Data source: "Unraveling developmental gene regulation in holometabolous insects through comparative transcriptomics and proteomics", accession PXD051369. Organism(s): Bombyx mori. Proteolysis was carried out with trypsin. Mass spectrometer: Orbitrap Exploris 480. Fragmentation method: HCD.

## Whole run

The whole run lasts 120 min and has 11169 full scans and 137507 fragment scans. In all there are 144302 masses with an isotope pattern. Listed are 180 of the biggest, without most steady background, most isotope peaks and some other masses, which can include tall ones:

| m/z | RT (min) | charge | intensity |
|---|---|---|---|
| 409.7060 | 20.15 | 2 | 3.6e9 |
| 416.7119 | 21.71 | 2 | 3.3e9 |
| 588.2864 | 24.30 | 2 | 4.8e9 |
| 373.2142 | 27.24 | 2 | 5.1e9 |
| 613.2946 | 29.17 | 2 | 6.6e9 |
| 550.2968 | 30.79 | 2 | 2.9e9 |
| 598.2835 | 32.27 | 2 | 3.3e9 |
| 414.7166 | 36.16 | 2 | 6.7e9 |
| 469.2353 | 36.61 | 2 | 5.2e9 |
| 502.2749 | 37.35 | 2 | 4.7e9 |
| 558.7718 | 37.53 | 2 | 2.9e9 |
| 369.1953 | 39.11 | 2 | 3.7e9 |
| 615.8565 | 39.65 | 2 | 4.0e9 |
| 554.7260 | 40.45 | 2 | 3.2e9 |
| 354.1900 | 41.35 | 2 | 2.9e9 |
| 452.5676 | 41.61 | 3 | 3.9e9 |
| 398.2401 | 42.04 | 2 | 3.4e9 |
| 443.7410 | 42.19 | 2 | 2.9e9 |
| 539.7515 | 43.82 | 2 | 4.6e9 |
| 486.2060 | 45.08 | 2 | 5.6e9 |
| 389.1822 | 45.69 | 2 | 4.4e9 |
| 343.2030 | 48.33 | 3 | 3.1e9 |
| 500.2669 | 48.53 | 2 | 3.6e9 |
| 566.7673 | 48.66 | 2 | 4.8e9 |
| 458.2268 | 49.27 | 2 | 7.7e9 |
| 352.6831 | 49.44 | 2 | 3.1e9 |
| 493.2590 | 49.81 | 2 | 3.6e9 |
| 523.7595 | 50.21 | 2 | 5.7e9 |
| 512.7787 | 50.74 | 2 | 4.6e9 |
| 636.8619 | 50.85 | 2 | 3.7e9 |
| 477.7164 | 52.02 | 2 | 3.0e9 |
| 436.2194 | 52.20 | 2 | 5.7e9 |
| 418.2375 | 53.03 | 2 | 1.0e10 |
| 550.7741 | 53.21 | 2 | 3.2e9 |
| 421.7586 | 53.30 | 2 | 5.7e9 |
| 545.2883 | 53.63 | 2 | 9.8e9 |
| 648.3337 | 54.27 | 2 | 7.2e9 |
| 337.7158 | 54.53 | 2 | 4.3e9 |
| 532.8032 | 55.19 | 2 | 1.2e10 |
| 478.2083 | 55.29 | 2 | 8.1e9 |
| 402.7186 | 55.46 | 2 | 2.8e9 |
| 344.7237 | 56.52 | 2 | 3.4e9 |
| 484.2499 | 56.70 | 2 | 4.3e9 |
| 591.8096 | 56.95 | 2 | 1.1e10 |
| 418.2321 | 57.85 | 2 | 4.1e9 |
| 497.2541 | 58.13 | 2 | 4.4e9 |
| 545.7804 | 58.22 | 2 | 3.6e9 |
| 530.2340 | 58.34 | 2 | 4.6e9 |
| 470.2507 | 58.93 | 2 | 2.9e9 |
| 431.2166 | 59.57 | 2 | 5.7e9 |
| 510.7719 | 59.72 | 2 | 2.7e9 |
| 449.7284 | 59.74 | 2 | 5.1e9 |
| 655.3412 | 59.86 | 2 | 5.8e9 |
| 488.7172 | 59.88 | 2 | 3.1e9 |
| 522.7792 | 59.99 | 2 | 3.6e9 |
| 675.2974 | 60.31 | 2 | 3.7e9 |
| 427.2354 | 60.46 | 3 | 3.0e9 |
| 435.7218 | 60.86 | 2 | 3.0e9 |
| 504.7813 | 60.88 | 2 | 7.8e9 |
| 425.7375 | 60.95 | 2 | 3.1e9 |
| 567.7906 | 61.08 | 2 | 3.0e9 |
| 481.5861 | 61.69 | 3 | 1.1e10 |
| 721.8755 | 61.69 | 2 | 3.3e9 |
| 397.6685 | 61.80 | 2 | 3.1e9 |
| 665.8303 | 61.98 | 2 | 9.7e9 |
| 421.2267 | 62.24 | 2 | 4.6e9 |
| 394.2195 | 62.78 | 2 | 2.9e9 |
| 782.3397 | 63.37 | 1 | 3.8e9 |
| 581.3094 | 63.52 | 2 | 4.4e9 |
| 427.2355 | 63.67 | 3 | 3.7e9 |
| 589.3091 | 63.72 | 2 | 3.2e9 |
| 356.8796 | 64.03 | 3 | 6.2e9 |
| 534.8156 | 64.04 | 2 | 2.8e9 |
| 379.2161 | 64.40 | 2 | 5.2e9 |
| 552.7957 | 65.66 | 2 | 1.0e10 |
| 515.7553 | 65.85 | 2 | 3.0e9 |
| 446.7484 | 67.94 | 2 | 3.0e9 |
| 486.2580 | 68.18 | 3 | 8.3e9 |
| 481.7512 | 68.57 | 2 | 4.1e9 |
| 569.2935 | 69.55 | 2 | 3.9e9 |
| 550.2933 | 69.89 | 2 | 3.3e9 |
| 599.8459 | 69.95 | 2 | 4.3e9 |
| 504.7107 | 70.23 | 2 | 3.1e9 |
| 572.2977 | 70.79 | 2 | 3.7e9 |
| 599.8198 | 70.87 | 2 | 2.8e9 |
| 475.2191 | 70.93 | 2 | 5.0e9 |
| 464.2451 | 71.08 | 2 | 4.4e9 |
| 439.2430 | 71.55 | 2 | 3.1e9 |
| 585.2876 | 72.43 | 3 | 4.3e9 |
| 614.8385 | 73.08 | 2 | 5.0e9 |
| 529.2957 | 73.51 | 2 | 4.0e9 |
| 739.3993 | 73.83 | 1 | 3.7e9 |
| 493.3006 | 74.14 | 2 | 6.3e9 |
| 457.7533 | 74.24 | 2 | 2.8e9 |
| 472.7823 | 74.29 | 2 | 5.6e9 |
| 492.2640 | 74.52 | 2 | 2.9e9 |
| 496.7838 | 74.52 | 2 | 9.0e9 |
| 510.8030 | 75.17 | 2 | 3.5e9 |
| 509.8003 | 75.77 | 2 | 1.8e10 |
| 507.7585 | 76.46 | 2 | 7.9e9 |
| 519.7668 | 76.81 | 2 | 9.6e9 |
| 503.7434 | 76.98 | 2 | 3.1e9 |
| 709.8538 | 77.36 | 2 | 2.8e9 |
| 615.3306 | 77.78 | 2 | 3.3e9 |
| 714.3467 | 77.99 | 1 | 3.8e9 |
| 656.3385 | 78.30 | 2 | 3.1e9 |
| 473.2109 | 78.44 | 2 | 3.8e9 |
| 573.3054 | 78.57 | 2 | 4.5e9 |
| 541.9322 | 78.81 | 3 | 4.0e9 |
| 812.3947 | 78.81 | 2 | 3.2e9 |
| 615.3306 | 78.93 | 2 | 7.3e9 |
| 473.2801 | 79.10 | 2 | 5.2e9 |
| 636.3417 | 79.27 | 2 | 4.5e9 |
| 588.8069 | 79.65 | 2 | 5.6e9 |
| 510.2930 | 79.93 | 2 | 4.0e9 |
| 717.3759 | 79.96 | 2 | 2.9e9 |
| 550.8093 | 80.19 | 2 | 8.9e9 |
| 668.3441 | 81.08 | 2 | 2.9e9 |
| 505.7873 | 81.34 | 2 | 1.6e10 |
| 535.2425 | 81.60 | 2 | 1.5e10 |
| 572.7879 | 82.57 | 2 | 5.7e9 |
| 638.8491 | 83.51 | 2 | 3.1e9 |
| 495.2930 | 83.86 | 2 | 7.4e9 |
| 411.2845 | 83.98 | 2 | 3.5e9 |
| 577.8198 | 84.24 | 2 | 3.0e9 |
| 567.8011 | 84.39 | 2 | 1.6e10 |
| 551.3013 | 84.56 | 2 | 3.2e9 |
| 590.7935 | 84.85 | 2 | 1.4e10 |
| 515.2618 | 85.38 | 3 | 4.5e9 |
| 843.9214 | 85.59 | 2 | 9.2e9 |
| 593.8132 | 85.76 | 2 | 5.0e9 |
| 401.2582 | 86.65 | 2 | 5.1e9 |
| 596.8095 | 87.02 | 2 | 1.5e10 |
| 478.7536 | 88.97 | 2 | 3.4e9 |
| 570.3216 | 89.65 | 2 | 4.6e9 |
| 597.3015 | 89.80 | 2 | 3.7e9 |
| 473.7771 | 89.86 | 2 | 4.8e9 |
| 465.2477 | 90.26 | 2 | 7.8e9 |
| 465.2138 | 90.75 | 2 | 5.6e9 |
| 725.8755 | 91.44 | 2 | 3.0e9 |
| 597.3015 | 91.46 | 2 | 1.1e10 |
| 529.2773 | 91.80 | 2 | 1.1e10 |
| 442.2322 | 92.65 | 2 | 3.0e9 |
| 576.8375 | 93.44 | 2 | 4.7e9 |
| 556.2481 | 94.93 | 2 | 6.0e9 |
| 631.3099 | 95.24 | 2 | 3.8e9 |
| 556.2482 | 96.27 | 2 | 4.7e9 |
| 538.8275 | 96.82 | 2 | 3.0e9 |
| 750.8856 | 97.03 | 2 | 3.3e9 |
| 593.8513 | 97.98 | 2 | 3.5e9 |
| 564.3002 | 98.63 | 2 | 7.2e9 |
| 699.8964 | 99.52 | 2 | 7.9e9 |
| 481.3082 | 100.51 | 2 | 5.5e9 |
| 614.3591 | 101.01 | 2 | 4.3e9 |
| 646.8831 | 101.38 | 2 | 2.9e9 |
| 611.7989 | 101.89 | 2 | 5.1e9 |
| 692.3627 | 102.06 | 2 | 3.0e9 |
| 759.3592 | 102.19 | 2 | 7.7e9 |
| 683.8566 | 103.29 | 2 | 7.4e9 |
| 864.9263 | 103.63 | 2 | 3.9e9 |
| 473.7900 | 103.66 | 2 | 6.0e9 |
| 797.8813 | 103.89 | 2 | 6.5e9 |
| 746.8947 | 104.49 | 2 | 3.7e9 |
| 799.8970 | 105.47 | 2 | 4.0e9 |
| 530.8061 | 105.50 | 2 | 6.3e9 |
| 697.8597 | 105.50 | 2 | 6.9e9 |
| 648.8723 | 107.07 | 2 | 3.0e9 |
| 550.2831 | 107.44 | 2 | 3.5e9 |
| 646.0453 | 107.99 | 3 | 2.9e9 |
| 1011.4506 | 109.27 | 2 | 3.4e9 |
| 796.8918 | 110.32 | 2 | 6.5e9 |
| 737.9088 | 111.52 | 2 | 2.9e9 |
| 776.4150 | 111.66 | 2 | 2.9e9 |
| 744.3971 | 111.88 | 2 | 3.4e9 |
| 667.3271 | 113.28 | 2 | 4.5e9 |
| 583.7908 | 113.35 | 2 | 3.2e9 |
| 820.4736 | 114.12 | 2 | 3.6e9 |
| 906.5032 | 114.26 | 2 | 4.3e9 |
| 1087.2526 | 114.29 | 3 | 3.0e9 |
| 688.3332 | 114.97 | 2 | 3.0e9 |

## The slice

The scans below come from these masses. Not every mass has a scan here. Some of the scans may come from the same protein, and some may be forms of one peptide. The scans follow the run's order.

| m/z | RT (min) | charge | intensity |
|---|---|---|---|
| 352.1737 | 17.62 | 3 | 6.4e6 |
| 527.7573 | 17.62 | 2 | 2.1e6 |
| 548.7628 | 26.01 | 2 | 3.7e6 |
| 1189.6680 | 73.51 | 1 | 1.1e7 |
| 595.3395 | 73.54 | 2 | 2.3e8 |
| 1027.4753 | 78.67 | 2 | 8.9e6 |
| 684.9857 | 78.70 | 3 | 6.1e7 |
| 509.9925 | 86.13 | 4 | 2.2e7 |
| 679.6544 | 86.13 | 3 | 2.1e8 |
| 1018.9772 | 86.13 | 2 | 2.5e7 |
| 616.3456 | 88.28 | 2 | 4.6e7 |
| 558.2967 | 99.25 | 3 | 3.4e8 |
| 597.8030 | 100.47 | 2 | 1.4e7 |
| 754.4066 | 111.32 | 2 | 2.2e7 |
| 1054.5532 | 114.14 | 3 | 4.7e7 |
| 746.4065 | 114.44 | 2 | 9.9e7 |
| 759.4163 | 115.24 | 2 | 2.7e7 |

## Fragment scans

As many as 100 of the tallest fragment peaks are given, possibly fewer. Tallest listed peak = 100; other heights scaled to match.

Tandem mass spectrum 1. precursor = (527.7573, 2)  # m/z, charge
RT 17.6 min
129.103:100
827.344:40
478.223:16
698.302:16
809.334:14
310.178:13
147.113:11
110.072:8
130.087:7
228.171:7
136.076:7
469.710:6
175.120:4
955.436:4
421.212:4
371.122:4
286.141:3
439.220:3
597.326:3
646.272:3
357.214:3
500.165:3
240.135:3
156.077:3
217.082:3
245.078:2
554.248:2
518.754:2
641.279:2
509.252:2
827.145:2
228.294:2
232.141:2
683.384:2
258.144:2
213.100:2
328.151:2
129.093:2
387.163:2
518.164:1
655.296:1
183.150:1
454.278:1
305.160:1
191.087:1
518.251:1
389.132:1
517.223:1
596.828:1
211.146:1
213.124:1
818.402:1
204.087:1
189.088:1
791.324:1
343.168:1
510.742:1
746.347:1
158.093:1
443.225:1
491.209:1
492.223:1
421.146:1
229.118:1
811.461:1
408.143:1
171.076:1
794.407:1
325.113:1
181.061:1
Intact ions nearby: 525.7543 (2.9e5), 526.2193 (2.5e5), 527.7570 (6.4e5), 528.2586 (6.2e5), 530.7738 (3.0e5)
Ion assignments: 147.113 y1 +K, 310.178 y2 +Y, 439.220 y3 +E, 554.248 y4 +D, 641.279 y5 +S, 698.302 y6 +G, 827.344 y7 +E, 955.436 y8 +K, 478.223 y8²⁺, 228.171 b2 +VK, 357.214 b3 +E, 129.103 y1-H2O, 130.087 y1-NH3, 421.212 y3-H2O, 809.334 y7-H2O, 469.710 y8-NH3²⁺, 211.146 b2-NH3, 518.754 parent-H2O²⁺, 217.082 int DE-CO, 240.135 int KE-H2O, 245.078 int DE, 258.144 int KE, 389.132 int EGSD, 408.143 int DEY, 136.076 immonium Y
Assignment: VKEGSDEYK (prob. 99%)
Protein: CREG-like beta-barrel domain-containing protein (A0A8R2AJU3)

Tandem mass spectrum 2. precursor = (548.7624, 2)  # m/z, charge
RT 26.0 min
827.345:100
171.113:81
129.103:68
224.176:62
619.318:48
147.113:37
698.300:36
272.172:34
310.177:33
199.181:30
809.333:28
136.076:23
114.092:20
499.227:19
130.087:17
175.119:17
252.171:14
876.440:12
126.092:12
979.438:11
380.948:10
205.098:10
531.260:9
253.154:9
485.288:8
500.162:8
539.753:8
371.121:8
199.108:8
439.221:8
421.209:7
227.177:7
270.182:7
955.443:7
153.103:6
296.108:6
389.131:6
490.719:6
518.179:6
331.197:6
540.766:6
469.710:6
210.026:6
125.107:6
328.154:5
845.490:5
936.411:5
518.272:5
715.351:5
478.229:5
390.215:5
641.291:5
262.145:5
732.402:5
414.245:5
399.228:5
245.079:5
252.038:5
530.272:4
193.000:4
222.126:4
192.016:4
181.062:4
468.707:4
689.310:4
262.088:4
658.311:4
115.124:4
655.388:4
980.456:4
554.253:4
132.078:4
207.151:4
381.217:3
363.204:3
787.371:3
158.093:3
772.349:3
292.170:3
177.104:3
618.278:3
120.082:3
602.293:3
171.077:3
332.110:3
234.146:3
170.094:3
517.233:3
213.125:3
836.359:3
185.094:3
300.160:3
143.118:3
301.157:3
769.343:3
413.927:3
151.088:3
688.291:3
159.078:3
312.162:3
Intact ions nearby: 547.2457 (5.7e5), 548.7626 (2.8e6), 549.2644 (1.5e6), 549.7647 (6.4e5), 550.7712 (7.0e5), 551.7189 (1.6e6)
Compared with scan 1, the neutral mass is about 42.01 Da heavier. The peaks in common include scan 1's y1, y2, y3, y4, y6, y7, y8 and y8²⁺. Shifted by that mass: scan 1's b2 to 270.182, b3 to 399.228.
Ion assignments: 147.113 y1 +K, 310.177 y2 +Y, 439.221 y3 +E, 554.253 y4 +D, 698.300 y6 +GS, 827.345 y7 +E, 955.443 y8 +K, 478.229 y8²⁺, 270.182 b2 +[Acetyl]-VK, 399.228 b3 +E, 658.311 b6 +GSD, 129.103 y1-H2O, 130.087 y1-NH3, 292.170 y2-H2O, 421.209 y3-H2O, 809.333 y7-H2O, 469.710 y8-NH3²⁺, 252.171 b2-H2O, 253.154 b2-NH3, 381.217 b3-H2O, 769.343 b7-H2O, 114.092 a1, 539.753 parent-H2O²⁺, 332.110 int SDE, 389.131 int EGSD, 136.076 immonium Y
Assignment: [Acetyl]-VKEGSDEYK (prob. 90%)
Protein: CREG-like beta-barrel domain-containing protein (A0A8R2AJU3)

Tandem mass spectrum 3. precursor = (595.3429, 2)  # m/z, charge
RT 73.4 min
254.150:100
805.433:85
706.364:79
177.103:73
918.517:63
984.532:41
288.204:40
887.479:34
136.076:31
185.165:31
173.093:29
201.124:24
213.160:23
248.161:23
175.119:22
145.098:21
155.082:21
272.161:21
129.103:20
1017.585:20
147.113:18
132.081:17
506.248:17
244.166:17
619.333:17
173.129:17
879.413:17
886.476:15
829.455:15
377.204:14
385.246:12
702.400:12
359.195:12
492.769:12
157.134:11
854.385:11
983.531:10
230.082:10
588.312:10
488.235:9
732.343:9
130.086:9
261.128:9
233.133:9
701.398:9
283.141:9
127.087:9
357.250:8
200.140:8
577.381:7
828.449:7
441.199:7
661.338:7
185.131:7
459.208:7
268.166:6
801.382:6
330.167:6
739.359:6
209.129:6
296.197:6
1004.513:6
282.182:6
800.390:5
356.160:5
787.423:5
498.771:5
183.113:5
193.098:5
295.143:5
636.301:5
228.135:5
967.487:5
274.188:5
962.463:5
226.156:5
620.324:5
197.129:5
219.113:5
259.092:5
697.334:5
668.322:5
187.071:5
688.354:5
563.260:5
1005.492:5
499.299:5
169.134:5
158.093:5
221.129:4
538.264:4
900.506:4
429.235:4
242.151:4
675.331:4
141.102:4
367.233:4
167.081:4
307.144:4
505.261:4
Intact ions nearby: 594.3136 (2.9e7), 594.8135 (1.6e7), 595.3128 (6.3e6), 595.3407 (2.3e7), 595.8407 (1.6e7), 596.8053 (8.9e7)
Ion assignments: 147.113 y1 +K, 248.161 y2 +T, 377.204 y3 +E, 506.248 y4 +E, 619.333 y5 +L, 706.364 y6 +S, 805.433 y7 +V, 918.517 y8 +L, 1017.585 y9 +V, 173.093 b2 +AT, 272.161 b3 +V, 385.246 b4 +L, 129.103 y1-H2O, 130.086 y1-NH3, 359.195 y3-H2O, 488.235 y4-H2O, 688.354 y6-H2O, 787.423 y7-H2O, 900.506 y8-H2O, 155.082 b2-H2O, 254.150 b3-H2O, 367.233 b4-H2O, 145.098 a2, 244.166 a3, 357.250 a4, 173.129 int TV-CO, 183.113 int TV-H2O, 185.165 int VL-CO, 201.124 int TV, 213.160 int VL, 259.092 int EE, 330.167 int SLE, 429.235 int VSLE, 459.208 int SLEE
Assignment: ATVLVSLEETK (prob. 90%)
Protein: CREG-like beta-barrel domain-containing protein (A0A8R2AJU3)

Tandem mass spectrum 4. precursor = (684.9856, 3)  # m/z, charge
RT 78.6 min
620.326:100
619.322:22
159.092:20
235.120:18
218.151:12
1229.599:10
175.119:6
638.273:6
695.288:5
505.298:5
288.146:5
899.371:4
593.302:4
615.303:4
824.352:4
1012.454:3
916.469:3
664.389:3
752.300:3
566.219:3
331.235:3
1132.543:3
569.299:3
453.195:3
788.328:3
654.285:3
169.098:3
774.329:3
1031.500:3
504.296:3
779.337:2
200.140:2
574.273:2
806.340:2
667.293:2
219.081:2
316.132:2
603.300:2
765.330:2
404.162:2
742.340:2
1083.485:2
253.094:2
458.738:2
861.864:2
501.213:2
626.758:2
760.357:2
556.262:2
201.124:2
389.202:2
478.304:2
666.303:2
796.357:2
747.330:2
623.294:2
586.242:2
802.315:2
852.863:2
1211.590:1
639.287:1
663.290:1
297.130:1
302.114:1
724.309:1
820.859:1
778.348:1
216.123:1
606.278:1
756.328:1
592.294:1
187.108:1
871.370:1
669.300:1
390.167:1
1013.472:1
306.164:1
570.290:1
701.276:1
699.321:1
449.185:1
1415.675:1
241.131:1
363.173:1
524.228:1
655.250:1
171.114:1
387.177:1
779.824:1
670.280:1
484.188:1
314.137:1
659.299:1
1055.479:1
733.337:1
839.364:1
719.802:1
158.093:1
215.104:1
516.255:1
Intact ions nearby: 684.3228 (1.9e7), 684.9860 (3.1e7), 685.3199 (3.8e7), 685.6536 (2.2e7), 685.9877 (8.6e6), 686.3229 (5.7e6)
Ion assignments: 218.151 y2 +AK, 331.235 y3 +I, 478.304 y4 +F, 664.389 y5 +W, 916.469 y7 +HD, 458.738 y7²⁺, 1031.500 y8 +D, 516.255 y8²⁺, 1132.543 y9 +T, 1229.599 y10 +P, 615.303 y10²⁺, 1415.675 y11 +W, 235.120 b2 +HP, 453.195 b4 +AM[Oxidation], 524.228 b5 +A, 638.273 b6 +N, 824.352 b7 +W, 695.288 b12²⁺, 788.328 b13²⁺ +W, 861.864 b14²⁺ +F, 200.140 y2-H2O, 201.124 y2-NH3, 1211.590 y10-H2O, 288.146 b3-H2O, 574.273 b6-CH4SO, 760.357 b7-CH4SO, 806.340 b7-H2O, 852.863 b14-H2O²⁺, 796.357 a7, 314.137 int PTD, 316.132 int PAM[Oxidation], 404.162 int AM[Oxidation]AN, 449.185 int DWF, 501.213 int PAM[Oxidation]AN, 566.219 int PTDHD, 586.242 int HDWF, 752.300 int PTDHDW, 159.092 immonium W
Assignment: HPAM[Oxidation]ANWPTDHDWFIAK (prob. 99%)
Protein: CREG-like beta-barrel domain-containing protein (A0A8R2AJU3)

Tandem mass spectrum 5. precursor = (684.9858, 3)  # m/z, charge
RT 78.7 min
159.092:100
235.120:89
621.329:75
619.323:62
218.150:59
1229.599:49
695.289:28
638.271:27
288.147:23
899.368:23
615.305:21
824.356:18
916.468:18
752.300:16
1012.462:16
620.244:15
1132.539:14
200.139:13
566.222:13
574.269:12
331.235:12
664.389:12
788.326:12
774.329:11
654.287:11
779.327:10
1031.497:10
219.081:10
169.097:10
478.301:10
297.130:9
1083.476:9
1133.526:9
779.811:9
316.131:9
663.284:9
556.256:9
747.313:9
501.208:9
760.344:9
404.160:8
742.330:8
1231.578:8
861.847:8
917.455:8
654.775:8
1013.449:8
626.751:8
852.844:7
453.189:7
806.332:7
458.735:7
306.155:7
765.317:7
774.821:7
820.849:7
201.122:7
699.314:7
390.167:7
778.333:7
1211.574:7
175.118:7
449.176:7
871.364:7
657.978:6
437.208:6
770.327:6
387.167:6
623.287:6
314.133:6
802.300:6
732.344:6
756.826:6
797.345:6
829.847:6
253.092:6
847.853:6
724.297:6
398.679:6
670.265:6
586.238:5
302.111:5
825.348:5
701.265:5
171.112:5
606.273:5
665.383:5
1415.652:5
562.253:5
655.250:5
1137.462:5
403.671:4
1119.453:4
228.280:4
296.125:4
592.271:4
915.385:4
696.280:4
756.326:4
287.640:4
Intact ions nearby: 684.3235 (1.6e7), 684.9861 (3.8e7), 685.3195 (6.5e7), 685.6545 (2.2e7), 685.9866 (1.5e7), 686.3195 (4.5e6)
Same precursor as scan 4 and at about the same time. Recurring here: that scan's y5, y7, y7²⁺, y8, y9, y10, y10²⁺ and y11.
Ion assignments: 218.150 y2 +AK, 331.235 y3 +I, 478.301 y4 +F, 664.389 y5 +W, 916.468 y7 +HD, 458.735 y7²⁺, 1031.497 y8 +D, 1132.539 y9 +T, 1229.599 y10 +P, 615.305 y10²⁺, 1415.652 y11 +W, 235.120 b2 +HP, 306.155 b3 +A, 453.189 b4 +M[Oxidation], 638.271 b6 +AN, 824.356 b7 +W, 1137.462 b10 +PTD, 695.289 b12²⁺ +HD, 788.326 b13²⁺ +W, 861.847 b14²⁺ +F, 200.139 y2-H2O, 201.122 y2-NH3, 1211.574 y10-H2O, 288.147 b3-H2O, 574.269 b6-CH4SO, 806.332 b7-H2O, 403.671 b7-H2O²⁺, 404.160 b7-NH3²⁺, 1119.453 b10-H2O, 779.327 b13-H2O²⁺, 779.811 b13-NH3²⁺, 852.844 b14-H2O²⁺, 169.097 int PA, 219.081 int AM[Oxidation], 253.092 int DH, 296.125 int PTD-H2O, 302.111 int DW, 314.133 int PTD, 316.131 int PAM[Oxidation], 387.167 int PAM[Oxidation]A, 566.222 int PTDHD, 586.238 int HDWF, 752.300 int PTDHDW, 159.092 immonium W
Assignment: HPAM[Oxidation]ANWPTDHDWFIAK (prob. 99%)
Protein: CREG-like beta-barrel domain-containing protein (A0A8R2AJU3)

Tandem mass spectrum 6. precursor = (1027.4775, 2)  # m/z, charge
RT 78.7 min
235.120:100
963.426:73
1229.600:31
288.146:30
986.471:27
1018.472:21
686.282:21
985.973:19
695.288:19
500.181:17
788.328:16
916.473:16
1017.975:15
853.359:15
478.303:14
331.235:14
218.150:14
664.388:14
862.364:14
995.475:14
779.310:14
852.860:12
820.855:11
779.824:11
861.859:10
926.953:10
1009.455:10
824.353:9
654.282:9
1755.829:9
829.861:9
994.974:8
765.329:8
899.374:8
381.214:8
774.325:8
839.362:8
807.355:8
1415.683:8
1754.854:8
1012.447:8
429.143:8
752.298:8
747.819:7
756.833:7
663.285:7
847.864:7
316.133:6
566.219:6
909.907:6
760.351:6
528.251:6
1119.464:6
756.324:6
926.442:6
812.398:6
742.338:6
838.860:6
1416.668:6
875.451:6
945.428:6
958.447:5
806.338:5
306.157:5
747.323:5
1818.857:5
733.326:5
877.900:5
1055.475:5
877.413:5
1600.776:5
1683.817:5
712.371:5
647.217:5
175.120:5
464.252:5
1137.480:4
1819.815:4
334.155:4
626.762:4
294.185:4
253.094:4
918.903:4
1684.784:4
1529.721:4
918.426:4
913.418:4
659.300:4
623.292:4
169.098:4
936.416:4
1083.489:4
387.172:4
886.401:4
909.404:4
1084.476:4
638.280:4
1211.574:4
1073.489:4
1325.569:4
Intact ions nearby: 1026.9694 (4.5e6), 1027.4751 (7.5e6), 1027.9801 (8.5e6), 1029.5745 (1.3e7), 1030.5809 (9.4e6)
Ion assignments: 218.150 y2 +AK, 331.235 y3 +I, 478.303 y4 +F, 664.388 y5 +W, 916.473 y7 +HD, 1229.600 y10 +PTD, 1415.683 y11 +W, 1529.721 y12 +N, 958.447 y16²⁺, 235.120 b2 +HP, 306.157 b3 +A, 638.280 b6 +M[Oxidation]AN, 824.353 b7 +W, 1137.480 b10 +PTD, 695.288 b12²⁺ +HD, 788.328 b13²⁺ +W, 861.859 b14²⁺ +F, 926.442 y16-CH4SO²⁺, 288.146 b3-H2O, 760.351 b7-CH4SO, 806.338 b7-H2O, 1073.489 b10-CH4SO, 1119.464 b10-H2O, 1325.569 b12-CH4SO, 686.282 b12-H2O²⁺, 852.860 b14-H2O²⁺, 909.404 b15-H2O²⁺, 994.974 parent-CH4SO²⁺, 1017.975 parent-H2O²⁺, 1018.472 parent-NH3²⁺, 169.098 int PA, 253.094 int DH, 316.133 int PAM[Oxidation], 334.155 int WF, 387.172 int PAM[Oxidation]A, 566.219 int PTDHD, 752.298 int PTDHDW, 853.359 b14-H2O²⁺ isotope, 862.364 b14²⁺ isotope, 909.907 b15-H2O²⁺ isotope, 995.475 parent-CH4SO²⁺ isotope
Assignment: HPAM[Oxidation]ANWPTDHDWFIAK isolated at M+1 (prob. 99%)
Protein: CREG-like beta-barrel domain-containing protein (A0A8R2AJU3)

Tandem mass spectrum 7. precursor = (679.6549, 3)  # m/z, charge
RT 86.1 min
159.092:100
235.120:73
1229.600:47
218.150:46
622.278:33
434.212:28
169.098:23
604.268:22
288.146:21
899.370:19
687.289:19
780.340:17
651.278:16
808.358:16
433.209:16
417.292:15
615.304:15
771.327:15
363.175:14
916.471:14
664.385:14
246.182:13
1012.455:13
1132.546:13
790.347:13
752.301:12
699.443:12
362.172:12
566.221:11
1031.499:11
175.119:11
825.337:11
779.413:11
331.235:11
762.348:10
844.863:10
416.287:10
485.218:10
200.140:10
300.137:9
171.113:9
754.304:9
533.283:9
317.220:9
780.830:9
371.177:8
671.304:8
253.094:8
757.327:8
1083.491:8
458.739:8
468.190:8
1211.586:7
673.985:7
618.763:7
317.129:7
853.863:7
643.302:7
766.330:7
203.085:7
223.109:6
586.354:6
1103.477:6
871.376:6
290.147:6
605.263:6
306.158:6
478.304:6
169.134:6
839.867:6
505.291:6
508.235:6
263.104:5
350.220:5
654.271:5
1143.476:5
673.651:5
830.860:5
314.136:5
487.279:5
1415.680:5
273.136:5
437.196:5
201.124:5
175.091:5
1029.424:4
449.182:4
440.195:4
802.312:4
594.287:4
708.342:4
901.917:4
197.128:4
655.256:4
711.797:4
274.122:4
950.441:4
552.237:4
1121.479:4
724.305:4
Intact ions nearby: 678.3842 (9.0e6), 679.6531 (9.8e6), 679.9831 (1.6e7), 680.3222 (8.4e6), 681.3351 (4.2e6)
Compared with scan 4, the neutral mass is about 15.99 Da lighter. The peaks in common include scan 4's y5, y7, y7²⁺, y8, y9, y10, y10²⁺ and y11. Shifted by that mass, divided by the ion's charge: scan 4's b4 to 437.196, b5 to 508.235, b6 to 622.278, b7 to 808.358, b12²⁺ to 687.289.
Ion assignments: 218.150 y2 +AK, 331.235 y3 +I, 478.304 y4 +F, 664.385 y5 +W, 779.413 y6 +D, 916.471 y7 +H, 458.739 y7²⁺, 1031.499 y8 +D, 1132.546 y9 +T, 1229.600 y10 +P, 615.304 y10²⁺, 1415.680 y11 +W, 708.342 y11²⁺, 901.917 y15²⁺, 950.441 y16²⁺ +P, 235.120 b2 +HP, 306.158 b3 +A, 437.196 b4 +M, 508.235 b5 +A, 622.278 b6 +N, 808.358 b7 +W, 1121.479 b10 +PTD, 687.289 b12²⁺ +HD, 853.863 b14²⁺ +WF, 200.140 y2-H2O, 201.124 y2-NH3, 1211.586 y10-H2O, 288.146 b3-H2O, 604.268 b6-H2O, 790.347 b7-H2O, 1103.477 b10-H2O, 552.237 b10-H2O²⁺, 771.327 b13-H2O²⁺, 844.863 b14-H2O²⁺, 594.287 a6, 673.651 parent-H2O³⁺, 673.985 parent-NH3³⁺, 169.098 int PA, 175.091 int AM-CO, 203.085 int AM, 253.094 int DH, 274.122 int AMA, 300.137 int PAM, 314.136 int PTD, 317.129 int MAN, 371.177 int PAMA, 449.182 int DWF, 485.218 int PAMAN, 566.221 int PTDHD, 752.301 int PTDHDW, 159.092 immonium W
Assignment: HPAMANWPTDHDWFIAK (prob. 99%)
Protein: CREG-like beta-barrel domain-containing protein (A0A8R2AJU3)

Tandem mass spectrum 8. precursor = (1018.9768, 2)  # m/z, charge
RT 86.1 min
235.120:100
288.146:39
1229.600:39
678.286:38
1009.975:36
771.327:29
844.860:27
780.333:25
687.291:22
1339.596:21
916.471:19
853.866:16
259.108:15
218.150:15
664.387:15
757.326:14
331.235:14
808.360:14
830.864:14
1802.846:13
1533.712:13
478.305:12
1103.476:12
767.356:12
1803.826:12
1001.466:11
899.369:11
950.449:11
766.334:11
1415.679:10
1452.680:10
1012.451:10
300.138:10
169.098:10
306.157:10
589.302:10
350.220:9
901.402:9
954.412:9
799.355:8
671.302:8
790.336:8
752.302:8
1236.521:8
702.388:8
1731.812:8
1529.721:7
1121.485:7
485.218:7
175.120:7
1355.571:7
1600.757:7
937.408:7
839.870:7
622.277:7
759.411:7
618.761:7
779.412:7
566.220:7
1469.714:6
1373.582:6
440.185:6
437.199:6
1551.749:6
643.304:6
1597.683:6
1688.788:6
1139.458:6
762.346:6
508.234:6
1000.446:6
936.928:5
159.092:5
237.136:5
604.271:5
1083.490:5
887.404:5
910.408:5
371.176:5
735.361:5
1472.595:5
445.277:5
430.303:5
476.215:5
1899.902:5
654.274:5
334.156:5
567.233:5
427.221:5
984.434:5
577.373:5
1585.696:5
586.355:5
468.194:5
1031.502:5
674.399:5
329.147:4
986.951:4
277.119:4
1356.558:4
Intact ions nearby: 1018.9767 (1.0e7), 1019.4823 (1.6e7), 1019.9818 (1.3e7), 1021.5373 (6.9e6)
The same neutral mass as scan 7, in a different charge state and at about the same time. Recurring here: scan 7's y4, y5, y6, y7, y8, y10, y11 and y16²⁺.
Ion assignments: 218.150 y2 +AK, 331.235 y3 +I, 478.305 y4 +F, 664.387 y5 +W, 779.412 y6 +D, 916.471 y7 +H, 1031.502 y8 +D, 1229.600 y10 +PT, 1415.679 y11 +W, 1529.721 y12 +N, 1600.757 y13 +A, 1731.812 y14 +M, 1802.846 y15 +A, 1899.902 y16 +P, 950.449 y16²⁺, 235.120 b2 +HP, 306.157 b3 +A, 437.199 b4 +M, 508.234 b5 +A, 622.277 b6 +N, 808.360 b7 +W, 1121.485 b10 +PTD, 1373.582 b12 +HD, 687.291 b12²⁺, 780.333 b13²⁺ +W, 853.866 b14²⁺ +F, 910.408 b15²⁺ +I, 288.146 b3-H2O, 604.271 b6-H2O, 887.404 b8-H2O, 1103.476 b10-H2O, 1355.571 b12-H2O, 1356.558 b12-NH3, 678.286 b12-H2O²⁺, 771.327 b13-H2O²⁺, 844.860 b14-H2O²⁺, 901.402 b15-H2O²⁺, 936.928 b16-H2O²⁺, 937.408 b16-NH3²⁺, 1009.975 parent-H2O²⁺, 169.098 int PA, 300.138 int PAM, 334.156 int WF, 371.176 int PAMA, 485.218 int PAMAN, 566.220 int PTDHD, 671.302 int PAMANW, 752.302 int PTDHDW, 159.092 immonium W
Assignment: HPAMANWPTDHDWFIAK (prob. 99%)
Protein: CREG-like beta-barrel domain-containing protein (A0A8R2AJU3)

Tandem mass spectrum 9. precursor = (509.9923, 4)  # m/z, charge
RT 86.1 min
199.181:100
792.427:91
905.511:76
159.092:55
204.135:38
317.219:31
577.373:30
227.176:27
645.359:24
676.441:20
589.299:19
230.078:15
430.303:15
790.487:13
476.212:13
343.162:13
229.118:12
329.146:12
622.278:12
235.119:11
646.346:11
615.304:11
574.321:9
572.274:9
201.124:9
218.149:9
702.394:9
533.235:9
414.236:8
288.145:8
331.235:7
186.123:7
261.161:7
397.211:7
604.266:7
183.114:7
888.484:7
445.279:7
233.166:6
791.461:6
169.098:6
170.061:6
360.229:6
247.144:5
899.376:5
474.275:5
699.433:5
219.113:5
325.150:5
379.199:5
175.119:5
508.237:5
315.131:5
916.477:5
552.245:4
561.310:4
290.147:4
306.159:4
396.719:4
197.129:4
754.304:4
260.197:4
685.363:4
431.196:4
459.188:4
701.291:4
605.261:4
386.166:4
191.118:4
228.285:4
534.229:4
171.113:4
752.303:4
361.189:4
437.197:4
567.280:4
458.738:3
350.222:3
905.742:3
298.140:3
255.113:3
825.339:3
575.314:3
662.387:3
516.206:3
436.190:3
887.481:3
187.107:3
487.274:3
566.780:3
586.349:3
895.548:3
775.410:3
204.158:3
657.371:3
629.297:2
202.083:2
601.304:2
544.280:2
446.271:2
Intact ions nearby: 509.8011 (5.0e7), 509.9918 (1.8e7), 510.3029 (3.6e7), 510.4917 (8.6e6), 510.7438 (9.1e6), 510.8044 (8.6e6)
The same neutral mass as scan 8, in a different charge state and at about the same time. Shared peaks include scan 8's b2, b3, b4, b5, b6, y2, y3 and y7.
Ion assignments: 218.149 y2 +AK, 331.235 y3 +I, 916.477 y7, 458.738 y7²⁺, 566.780 y9²⁺ +TD, 615.304 y10²⁺ +P, 235.119 b2 +HP, 306.159 b3 +A, 437.197 b4 +M, 508.237 b5 +A, 622.278 b6 +N, 201.124 y2-NH3, 288.145 b3-H2O, 604.266 b6-H2O, 605.261 b6-NH3, 552.245 b10-H2O²⁺, 159.092 immonium W, 567.280 y9²⁺ isotope
Assignment: HPAMANWPTDHDWFIAK (prob. 99%)
Protein: CREG-like beta-barrel domain-containing protein (A0A8R2AJU3)
Apparently also in the isolation window: LIFAENAIK (2+), giving 227.176 b2, 260.197 y2, 445.279 b4, 574.321 b5, 645.359 y6, 792.427 y7, 905.511 y8

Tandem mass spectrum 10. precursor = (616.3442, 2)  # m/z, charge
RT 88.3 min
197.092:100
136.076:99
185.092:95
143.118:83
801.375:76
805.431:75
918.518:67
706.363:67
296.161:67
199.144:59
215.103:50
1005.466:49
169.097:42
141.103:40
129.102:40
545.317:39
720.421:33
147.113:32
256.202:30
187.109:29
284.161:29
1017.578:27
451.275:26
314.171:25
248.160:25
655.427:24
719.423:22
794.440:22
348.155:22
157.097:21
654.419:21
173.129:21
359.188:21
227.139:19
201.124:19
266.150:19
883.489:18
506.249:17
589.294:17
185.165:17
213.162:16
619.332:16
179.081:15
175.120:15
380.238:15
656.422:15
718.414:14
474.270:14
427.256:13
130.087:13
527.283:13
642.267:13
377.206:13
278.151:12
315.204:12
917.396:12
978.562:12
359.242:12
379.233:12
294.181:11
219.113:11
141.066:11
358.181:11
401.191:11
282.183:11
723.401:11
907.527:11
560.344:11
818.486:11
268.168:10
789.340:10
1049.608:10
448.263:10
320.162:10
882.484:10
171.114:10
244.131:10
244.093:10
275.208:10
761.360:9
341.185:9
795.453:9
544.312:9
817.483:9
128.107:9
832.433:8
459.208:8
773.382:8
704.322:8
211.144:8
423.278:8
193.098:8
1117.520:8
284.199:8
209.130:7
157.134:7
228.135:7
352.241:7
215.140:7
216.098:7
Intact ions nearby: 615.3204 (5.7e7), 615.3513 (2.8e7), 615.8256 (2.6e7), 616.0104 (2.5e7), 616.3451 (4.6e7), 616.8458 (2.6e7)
Relative to scan 3, the neutral mass is about 42.00 Da heavier. Shared peaks include scan 3's y2, y3, y4, y5, y6, y7, y8 and y9. Moved by the same mass: scan 3's b3 to 314.171, b4 to 427.256.
Ion assignments: 147.113 y1 +K, 248.160 y2 +T, 377.206 y3 +E, 506.249 y4 +E, 619.332 y5 +L, 706.363 y6 +S, 805.431 y7 +V, 918.518 y8 +L, 1017.578 y9 +V, 215.103 b2 +[Acetyl]-AT, 314.171 b3 +V, 427.256 b4 +L, 129.102 y1-H2O, 130.087 y1-NH3, 197.092 b2-H2O, 296.161 b3-H2O, 187.109 a2, 459.208 int SLEE
Assignment: [Acetyl]-ATVLVSLEETK (prob. 85%)
Protein: CREG-like beta-barrel domain-containing protein (A0A8R2AJU3)

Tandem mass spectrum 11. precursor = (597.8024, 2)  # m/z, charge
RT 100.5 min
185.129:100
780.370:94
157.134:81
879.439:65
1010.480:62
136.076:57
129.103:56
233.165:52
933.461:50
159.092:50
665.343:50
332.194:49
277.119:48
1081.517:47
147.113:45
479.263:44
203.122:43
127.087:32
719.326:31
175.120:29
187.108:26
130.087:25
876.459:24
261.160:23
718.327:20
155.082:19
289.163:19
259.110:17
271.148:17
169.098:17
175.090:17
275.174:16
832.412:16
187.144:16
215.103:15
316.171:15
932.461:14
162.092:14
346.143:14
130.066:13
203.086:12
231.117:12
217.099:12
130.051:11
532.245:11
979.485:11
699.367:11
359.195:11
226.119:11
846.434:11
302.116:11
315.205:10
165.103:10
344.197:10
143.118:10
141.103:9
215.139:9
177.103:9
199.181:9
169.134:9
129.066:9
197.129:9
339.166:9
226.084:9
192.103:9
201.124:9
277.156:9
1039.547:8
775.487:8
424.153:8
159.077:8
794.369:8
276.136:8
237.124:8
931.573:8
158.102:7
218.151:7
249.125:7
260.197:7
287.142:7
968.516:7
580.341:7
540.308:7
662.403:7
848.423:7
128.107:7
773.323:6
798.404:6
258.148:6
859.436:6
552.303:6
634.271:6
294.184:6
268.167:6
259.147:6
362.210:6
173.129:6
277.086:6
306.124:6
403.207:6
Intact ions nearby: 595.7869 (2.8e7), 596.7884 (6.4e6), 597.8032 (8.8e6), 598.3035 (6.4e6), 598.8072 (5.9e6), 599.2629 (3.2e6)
Ion assignments: 147.113 y1 +K, 218.151 y2 +A, 275.174 y3 +G, 332.194 y4 +G, 479.263 y5 +F, 665.343 y6 +W, 780.370 y7 +D, 879.439 y8 +V, 1010.480 y9 +M, 1081.517 y10 +A, 185.129 b2 +IA, 316.171 b3 +M, 129.103 y1-H2O, 130.087 y1-NH3, 201.124 y2-NH3, 258.148 y3-NH3, 157.134 a2, 129.066 int GA, 175.090 int AM-CO, 187.108 int VD-CO, 203.086 int AM, 203.122 int MV-CO, 215.103 int VD, 231.117 int MV, 302.116 int DW, 346.143 int MVD, 159.092 immonium W
Assignment: IAMVDWFGGAK (prob. 99%)
Protein: CREG-like beta-barrel domain-containing protein (A0A8R2AJU3)

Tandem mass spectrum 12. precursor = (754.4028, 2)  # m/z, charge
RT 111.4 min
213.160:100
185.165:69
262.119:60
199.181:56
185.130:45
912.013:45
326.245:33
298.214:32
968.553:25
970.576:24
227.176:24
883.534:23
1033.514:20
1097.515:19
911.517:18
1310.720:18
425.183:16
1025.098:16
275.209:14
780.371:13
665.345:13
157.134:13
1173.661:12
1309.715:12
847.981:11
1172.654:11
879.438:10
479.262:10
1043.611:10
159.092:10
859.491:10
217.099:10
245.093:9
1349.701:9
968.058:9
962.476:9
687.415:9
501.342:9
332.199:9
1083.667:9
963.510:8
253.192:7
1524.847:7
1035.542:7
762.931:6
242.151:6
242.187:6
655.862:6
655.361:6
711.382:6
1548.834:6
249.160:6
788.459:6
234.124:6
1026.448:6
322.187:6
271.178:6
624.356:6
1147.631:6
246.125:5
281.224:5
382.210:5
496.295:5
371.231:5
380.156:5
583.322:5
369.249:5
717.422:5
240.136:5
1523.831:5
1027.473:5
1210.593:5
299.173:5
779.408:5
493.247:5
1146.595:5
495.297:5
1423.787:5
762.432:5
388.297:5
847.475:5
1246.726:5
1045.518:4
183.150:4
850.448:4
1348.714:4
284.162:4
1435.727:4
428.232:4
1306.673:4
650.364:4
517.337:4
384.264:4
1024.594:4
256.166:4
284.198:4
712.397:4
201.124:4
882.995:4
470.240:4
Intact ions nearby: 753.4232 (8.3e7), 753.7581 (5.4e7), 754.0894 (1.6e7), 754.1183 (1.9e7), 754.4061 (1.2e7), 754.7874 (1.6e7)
Compared with scan 11, the neutral mass is about 313.20 Da heavier. Recurring here: scan 11's b2, y4, y5, y6, y7 and y8.
Ion assignments: 332.199 y4, 479.262 y5 +F, 665.345 y6 +W, 780.371 y7 +D, 879.438 y8 +V, 1097.515 y10 +AM[Oxidation], 1210.593 y11 +I, 185.130 b2 +IA, 298.214 b3 +L, 201.124 y2-NH3, 962.476 y9-CH4SO, 1033.514 y10-CH4SO, 1146.595 y11-CH4SO, 1306.673 y12-NH3, 157.134 a2, 159.092 immonium W
Assignment: IALIAM[Oxidation]VDWFGGAK (prob. 99%)
Protein: CREG-like beta-barrel domain-containing protein (A0A8R2AJU3)
Apparently also in the isolation window: VLLIGAGITLHEALAAAEELKK (3+), giving 213.160 b2, 275.209 y2, 326.245 b3, 517.337 y4, 788.459 y7, 859.491 y8, 1043.611 y10, 1172.654 y11, 1309.715 y12

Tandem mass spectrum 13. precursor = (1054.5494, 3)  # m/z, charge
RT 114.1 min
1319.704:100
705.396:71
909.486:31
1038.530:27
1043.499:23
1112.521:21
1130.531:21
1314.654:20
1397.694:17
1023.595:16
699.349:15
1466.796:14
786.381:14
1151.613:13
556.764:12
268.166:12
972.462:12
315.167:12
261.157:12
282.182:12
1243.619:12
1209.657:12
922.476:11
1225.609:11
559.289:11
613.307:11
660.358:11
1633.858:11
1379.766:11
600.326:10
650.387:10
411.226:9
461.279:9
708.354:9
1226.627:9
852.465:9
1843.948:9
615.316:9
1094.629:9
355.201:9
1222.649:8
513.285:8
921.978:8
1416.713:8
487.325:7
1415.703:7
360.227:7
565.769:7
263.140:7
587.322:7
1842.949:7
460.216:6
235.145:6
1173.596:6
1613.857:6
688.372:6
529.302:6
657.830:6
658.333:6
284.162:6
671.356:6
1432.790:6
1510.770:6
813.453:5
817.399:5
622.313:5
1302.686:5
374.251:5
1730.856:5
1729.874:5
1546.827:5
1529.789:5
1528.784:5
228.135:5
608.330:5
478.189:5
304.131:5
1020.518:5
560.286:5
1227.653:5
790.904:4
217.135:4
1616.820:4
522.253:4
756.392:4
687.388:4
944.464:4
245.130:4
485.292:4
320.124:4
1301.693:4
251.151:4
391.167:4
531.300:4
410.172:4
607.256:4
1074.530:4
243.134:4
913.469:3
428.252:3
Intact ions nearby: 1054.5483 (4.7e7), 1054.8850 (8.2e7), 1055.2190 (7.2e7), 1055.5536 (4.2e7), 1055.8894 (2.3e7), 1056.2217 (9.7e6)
Ion assignments: 360.227 y3 +NVK, 461.279 y4 +T, 705.396 y6 +PF, 852.465 y7 +F, 909.486 y8 +G, 1038.530 y9 +E, 1151.613 y10 +I, 1222.649 y11 +A, 1319.704 y12 +P, 660.358 y12²⁺, 1432.790 y13 +L, 1546.827 y14 +N, 1633.858 y15 +S, 263.140 b2 +YV, 513.285 b4 +LH, 671.356 b6 +SA, 786.381 b7 +D, 972.462 b8 +W, 1043.499 b9 +A, 522.253 b9²⁺, 1130.531 b10 +S, 565.769 b10²⁺, 1243.619 b11 +L, 622.313 b11²⁺, 1314.654 b12 +A, 657.830 b12²⁺, 1415.703 b13 +T, 708.354 b13²⁺, 1528.784 b14 +I, 1729.874 b16 +SN, 1842.949 b17 +L, 921.978 b17²⁺, 687.388 y6-H2O, 688.372 y6-NH3, 1020.518 y9-H2O, 1301.693 y12-H2O, 1302.686 y12-NH3, 245.130 b2-H2O, 1112.521 b10-H2O, 556.764 b10-H2O²⁺, 1225.609 b11-H2O, 613.307 b11-H2O²⁺, 1397.694 b13-H2O, 699.349 b13-H2O²⁺, 1510.770 b14-H2O, 913.469 b17-NH3²⁺, 235.145 a2, 485.292 a4, 944.464 a8, 228.135 int NL, 243.134 int IE, 251.151 int LH, 282.182 int LPA, 315.167 int ISN, 411.226 int PAIE, 428.252 int ISNL, 559.289 int PFTNV, 615.316 int PAIEGF, 658.333 b12²⁺ isotope, 922.476 b17²⁺ isotope, 1416.713 b13 isotope, 1529.789 b14 isotope, 1843.948 b17 isotope
Assignment: YVLHSADWASLATISNLPAIEGFPFTNVK (prob. 99%)
Protein: CREG-like beta-barrel domain-containing protein (A0A8R2AJU3)

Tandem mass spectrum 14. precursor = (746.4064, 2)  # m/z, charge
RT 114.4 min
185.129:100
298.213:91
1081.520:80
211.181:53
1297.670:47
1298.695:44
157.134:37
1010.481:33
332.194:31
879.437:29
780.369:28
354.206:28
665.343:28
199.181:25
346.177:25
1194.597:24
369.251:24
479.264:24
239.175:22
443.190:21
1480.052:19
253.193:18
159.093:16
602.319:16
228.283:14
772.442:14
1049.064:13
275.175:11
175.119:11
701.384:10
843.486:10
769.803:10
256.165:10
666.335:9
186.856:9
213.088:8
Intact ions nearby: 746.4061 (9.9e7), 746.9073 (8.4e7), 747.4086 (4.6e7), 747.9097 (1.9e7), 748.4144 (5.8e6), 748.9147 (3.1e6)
Compared with scan 12, this peptide measures about 15.99 Da lighter. Recurring here: scan 12's b2, b3, y4, y5, y6, y7 and y8. Shifted by that mass: scan 12's y10 to 1081.520, y11 to 1194.597.
Ion assignments: 275.175 y3 +GAK, 332.194 y4 +G, 479.264 y5 +F, 665.343 y6 +W, 780.369 y7 +D, 879.437 y8 +V, 1010.481 y9 +M, 1081.520 y10 +A, 1194.597 y11 +I, 185.129 b2 +IA, 298.213 b3 +L, 157.134 a2, 369.251 int ALIA, 159.093 immonium W
Assignment: IALIAMVDWFGGAK (prob. 99%)
Protein: CREG-like beta-barrel domain-containing protein (A0A8R2AJU3)

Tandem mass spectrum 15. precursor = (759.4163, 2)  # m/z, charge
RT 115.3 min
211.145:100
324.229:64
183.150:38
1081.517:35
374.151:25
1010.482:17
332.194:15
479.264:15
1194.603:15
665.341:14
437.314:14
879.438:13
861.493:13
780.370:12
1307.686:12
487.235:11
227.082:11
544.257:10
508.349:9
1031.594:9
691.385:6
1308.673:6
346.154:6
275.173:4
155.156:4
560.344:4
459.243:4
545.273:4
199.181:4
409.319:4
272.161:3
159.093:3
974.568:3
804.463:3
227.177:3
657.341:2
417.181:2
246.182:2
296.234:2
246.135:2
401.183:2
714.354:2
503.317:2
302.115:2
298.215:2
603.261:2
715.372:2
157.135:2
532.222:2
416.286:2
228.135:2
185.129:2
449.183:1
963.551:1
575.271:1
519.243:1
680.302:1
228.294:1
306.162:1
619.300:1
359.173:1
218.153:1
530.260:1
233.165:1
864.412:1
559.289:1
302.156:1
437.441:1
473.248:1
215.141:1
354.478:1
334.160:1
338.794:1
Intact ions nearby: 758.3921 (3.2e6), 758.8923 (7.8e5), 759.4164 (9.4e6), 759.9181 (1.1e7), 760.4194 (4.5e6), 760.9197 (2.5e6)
Compared with scan 14, the neutral mass is about 26.02 Da heavier. Recurring here: that scan's y4, y5, y6, y7, y8, y9, y10 and y11. Moved by the same mass: that scan's b2 to 211.145, b3 to 324.229.
Ion assignments: 218.153 y2 +AK, 275.173 y3 +G, 332.194 y4 +G, 479.264 y5 +F, 665.341 y6 +W, 780.370 y7 +D, 879.438 y8 +V, 1010.482 y9 +M, 1081.517 y10 +A, 1194.603 y11 +I, 1307.686 y12 +L, 211.145 b2 +[Delta:H(2)C(2)]-IA, 324.229 b3 +L, 437.314 b4 +I, 508.349 b5 +A, 183.150 a2, 296.234 a3, 409.319 a4, 157.135 int AL-CO, 185.129 int AL, 199.181 int LI-CO, 227.177 int LI, 298.215 int ALI, 302.115 int DW, 302.156 int AMV, 401.183 int VDW, 417.181 int AMVD, 449.183 int DWF, 532.222 int MVDW, 159.093 immonium W
Assignment: [Delta:H(2)C(2)]-IALIAMVDWFGGAK (prob. 90%)
Protein: CREG-like beta-barrel domain-containing protein (A0A8R2AJU3)

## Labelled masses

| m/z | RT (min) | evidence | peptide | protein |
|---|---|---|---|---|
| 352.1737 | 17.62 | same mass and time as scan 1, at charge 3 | VKEGSDEYK | CREG-like beta-barrel domain-containing protein (A0A8R2AJU3) |
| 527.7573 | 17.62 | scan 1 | VKEGSDEYK | CREG-like beta-barrel domain-containing protein (A0A8R2AJU3) |
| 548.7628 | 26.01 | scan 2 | [Acetyl]-VKEGSDEYK | CREG-like beta-barrel domain-containing protein (A0A8R2AJU3) |
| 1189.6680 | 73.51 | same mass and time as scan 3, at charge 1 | ATVLVSLEETK | CREG-like beta-barrel domain-containing protein (A0A8R2AJU3) |
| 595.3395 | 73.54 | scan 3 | ATVLVSLEETK | CREG-like beta-barrel domain-containing protein (A0A8R2AJU3) |
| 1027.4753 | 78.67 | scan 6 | HPAM[Oxidation]ANWPTDHDWFIAK isolated at M+1 | CREG-like beta-barrel domain-containing protein (A0A8R2AJU3) |
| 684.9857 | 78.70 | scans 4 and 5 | HPAM[Oxidation]ANWPTDHDWFIAK | CREG-like beta-barrel domain-containing protein (A0A8R2AJU3) |
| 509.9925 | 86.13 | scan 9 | HPAMANWPTDHDWFIAK | CREG-like beta-barrel domain-containing protein (A0A8R2AJU3) |
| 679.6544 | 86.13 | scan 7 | HPAMANWPTDHDWFIAK | CREG-like beta-barrel domain-containing protein (A0A8R2AJU3) |
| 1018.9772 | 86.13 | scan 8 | HPAMANWPTDHDWFIAK | CREG-like beta-barrel domain-containing protein (A0A8R2AJU3) |
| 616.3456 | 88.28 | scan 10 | [Acetyl]-ATVLVSLEETK | CREG-like beta-barrel domain-containing protein (A0A8R2AJU3) |
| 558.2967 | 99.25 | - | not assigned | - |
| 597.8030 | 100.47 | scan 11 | IAMVDWFGGAK | CREG-like beta-barrel domain-containing protein (A0A8R2AJU3) |
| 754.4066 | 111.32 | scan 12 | IALIAM[Oxidation]VDWFGGAK | CREG-like beta-barrel domain-containing protein (A0A8R2AJU3) |
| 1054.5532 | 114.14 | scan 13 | YVLHSADWASLATISNLPAIEGFPFTNVK | CREG-like beta-barrel domain-containing protein (A0A8R2AJU3) |
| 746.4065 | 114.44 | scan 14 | IALIAMVDWFGGAK | CREG-like beta-barrel domain-containing protein (A0A8R2AJU3) |
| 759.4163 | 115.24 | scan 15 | [Delta:H(2)C(2)]-IALIAMVDWFGGAK | CREG-like beta-barrel domain-containing protein (A0A8R2AJU3) |

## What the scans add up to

- Scans 1, 2, 3, 4, 5, 6, 7, 8, 9, 10, 11, 12, 13, 14 and 15: 6 peptides of CREG-like beta-barrel domain-containing protein (A0A8R2AJU3). These scans cover residues 61-89, 123-133, 159-167, 177-193 and 196-209 of its 240 residues.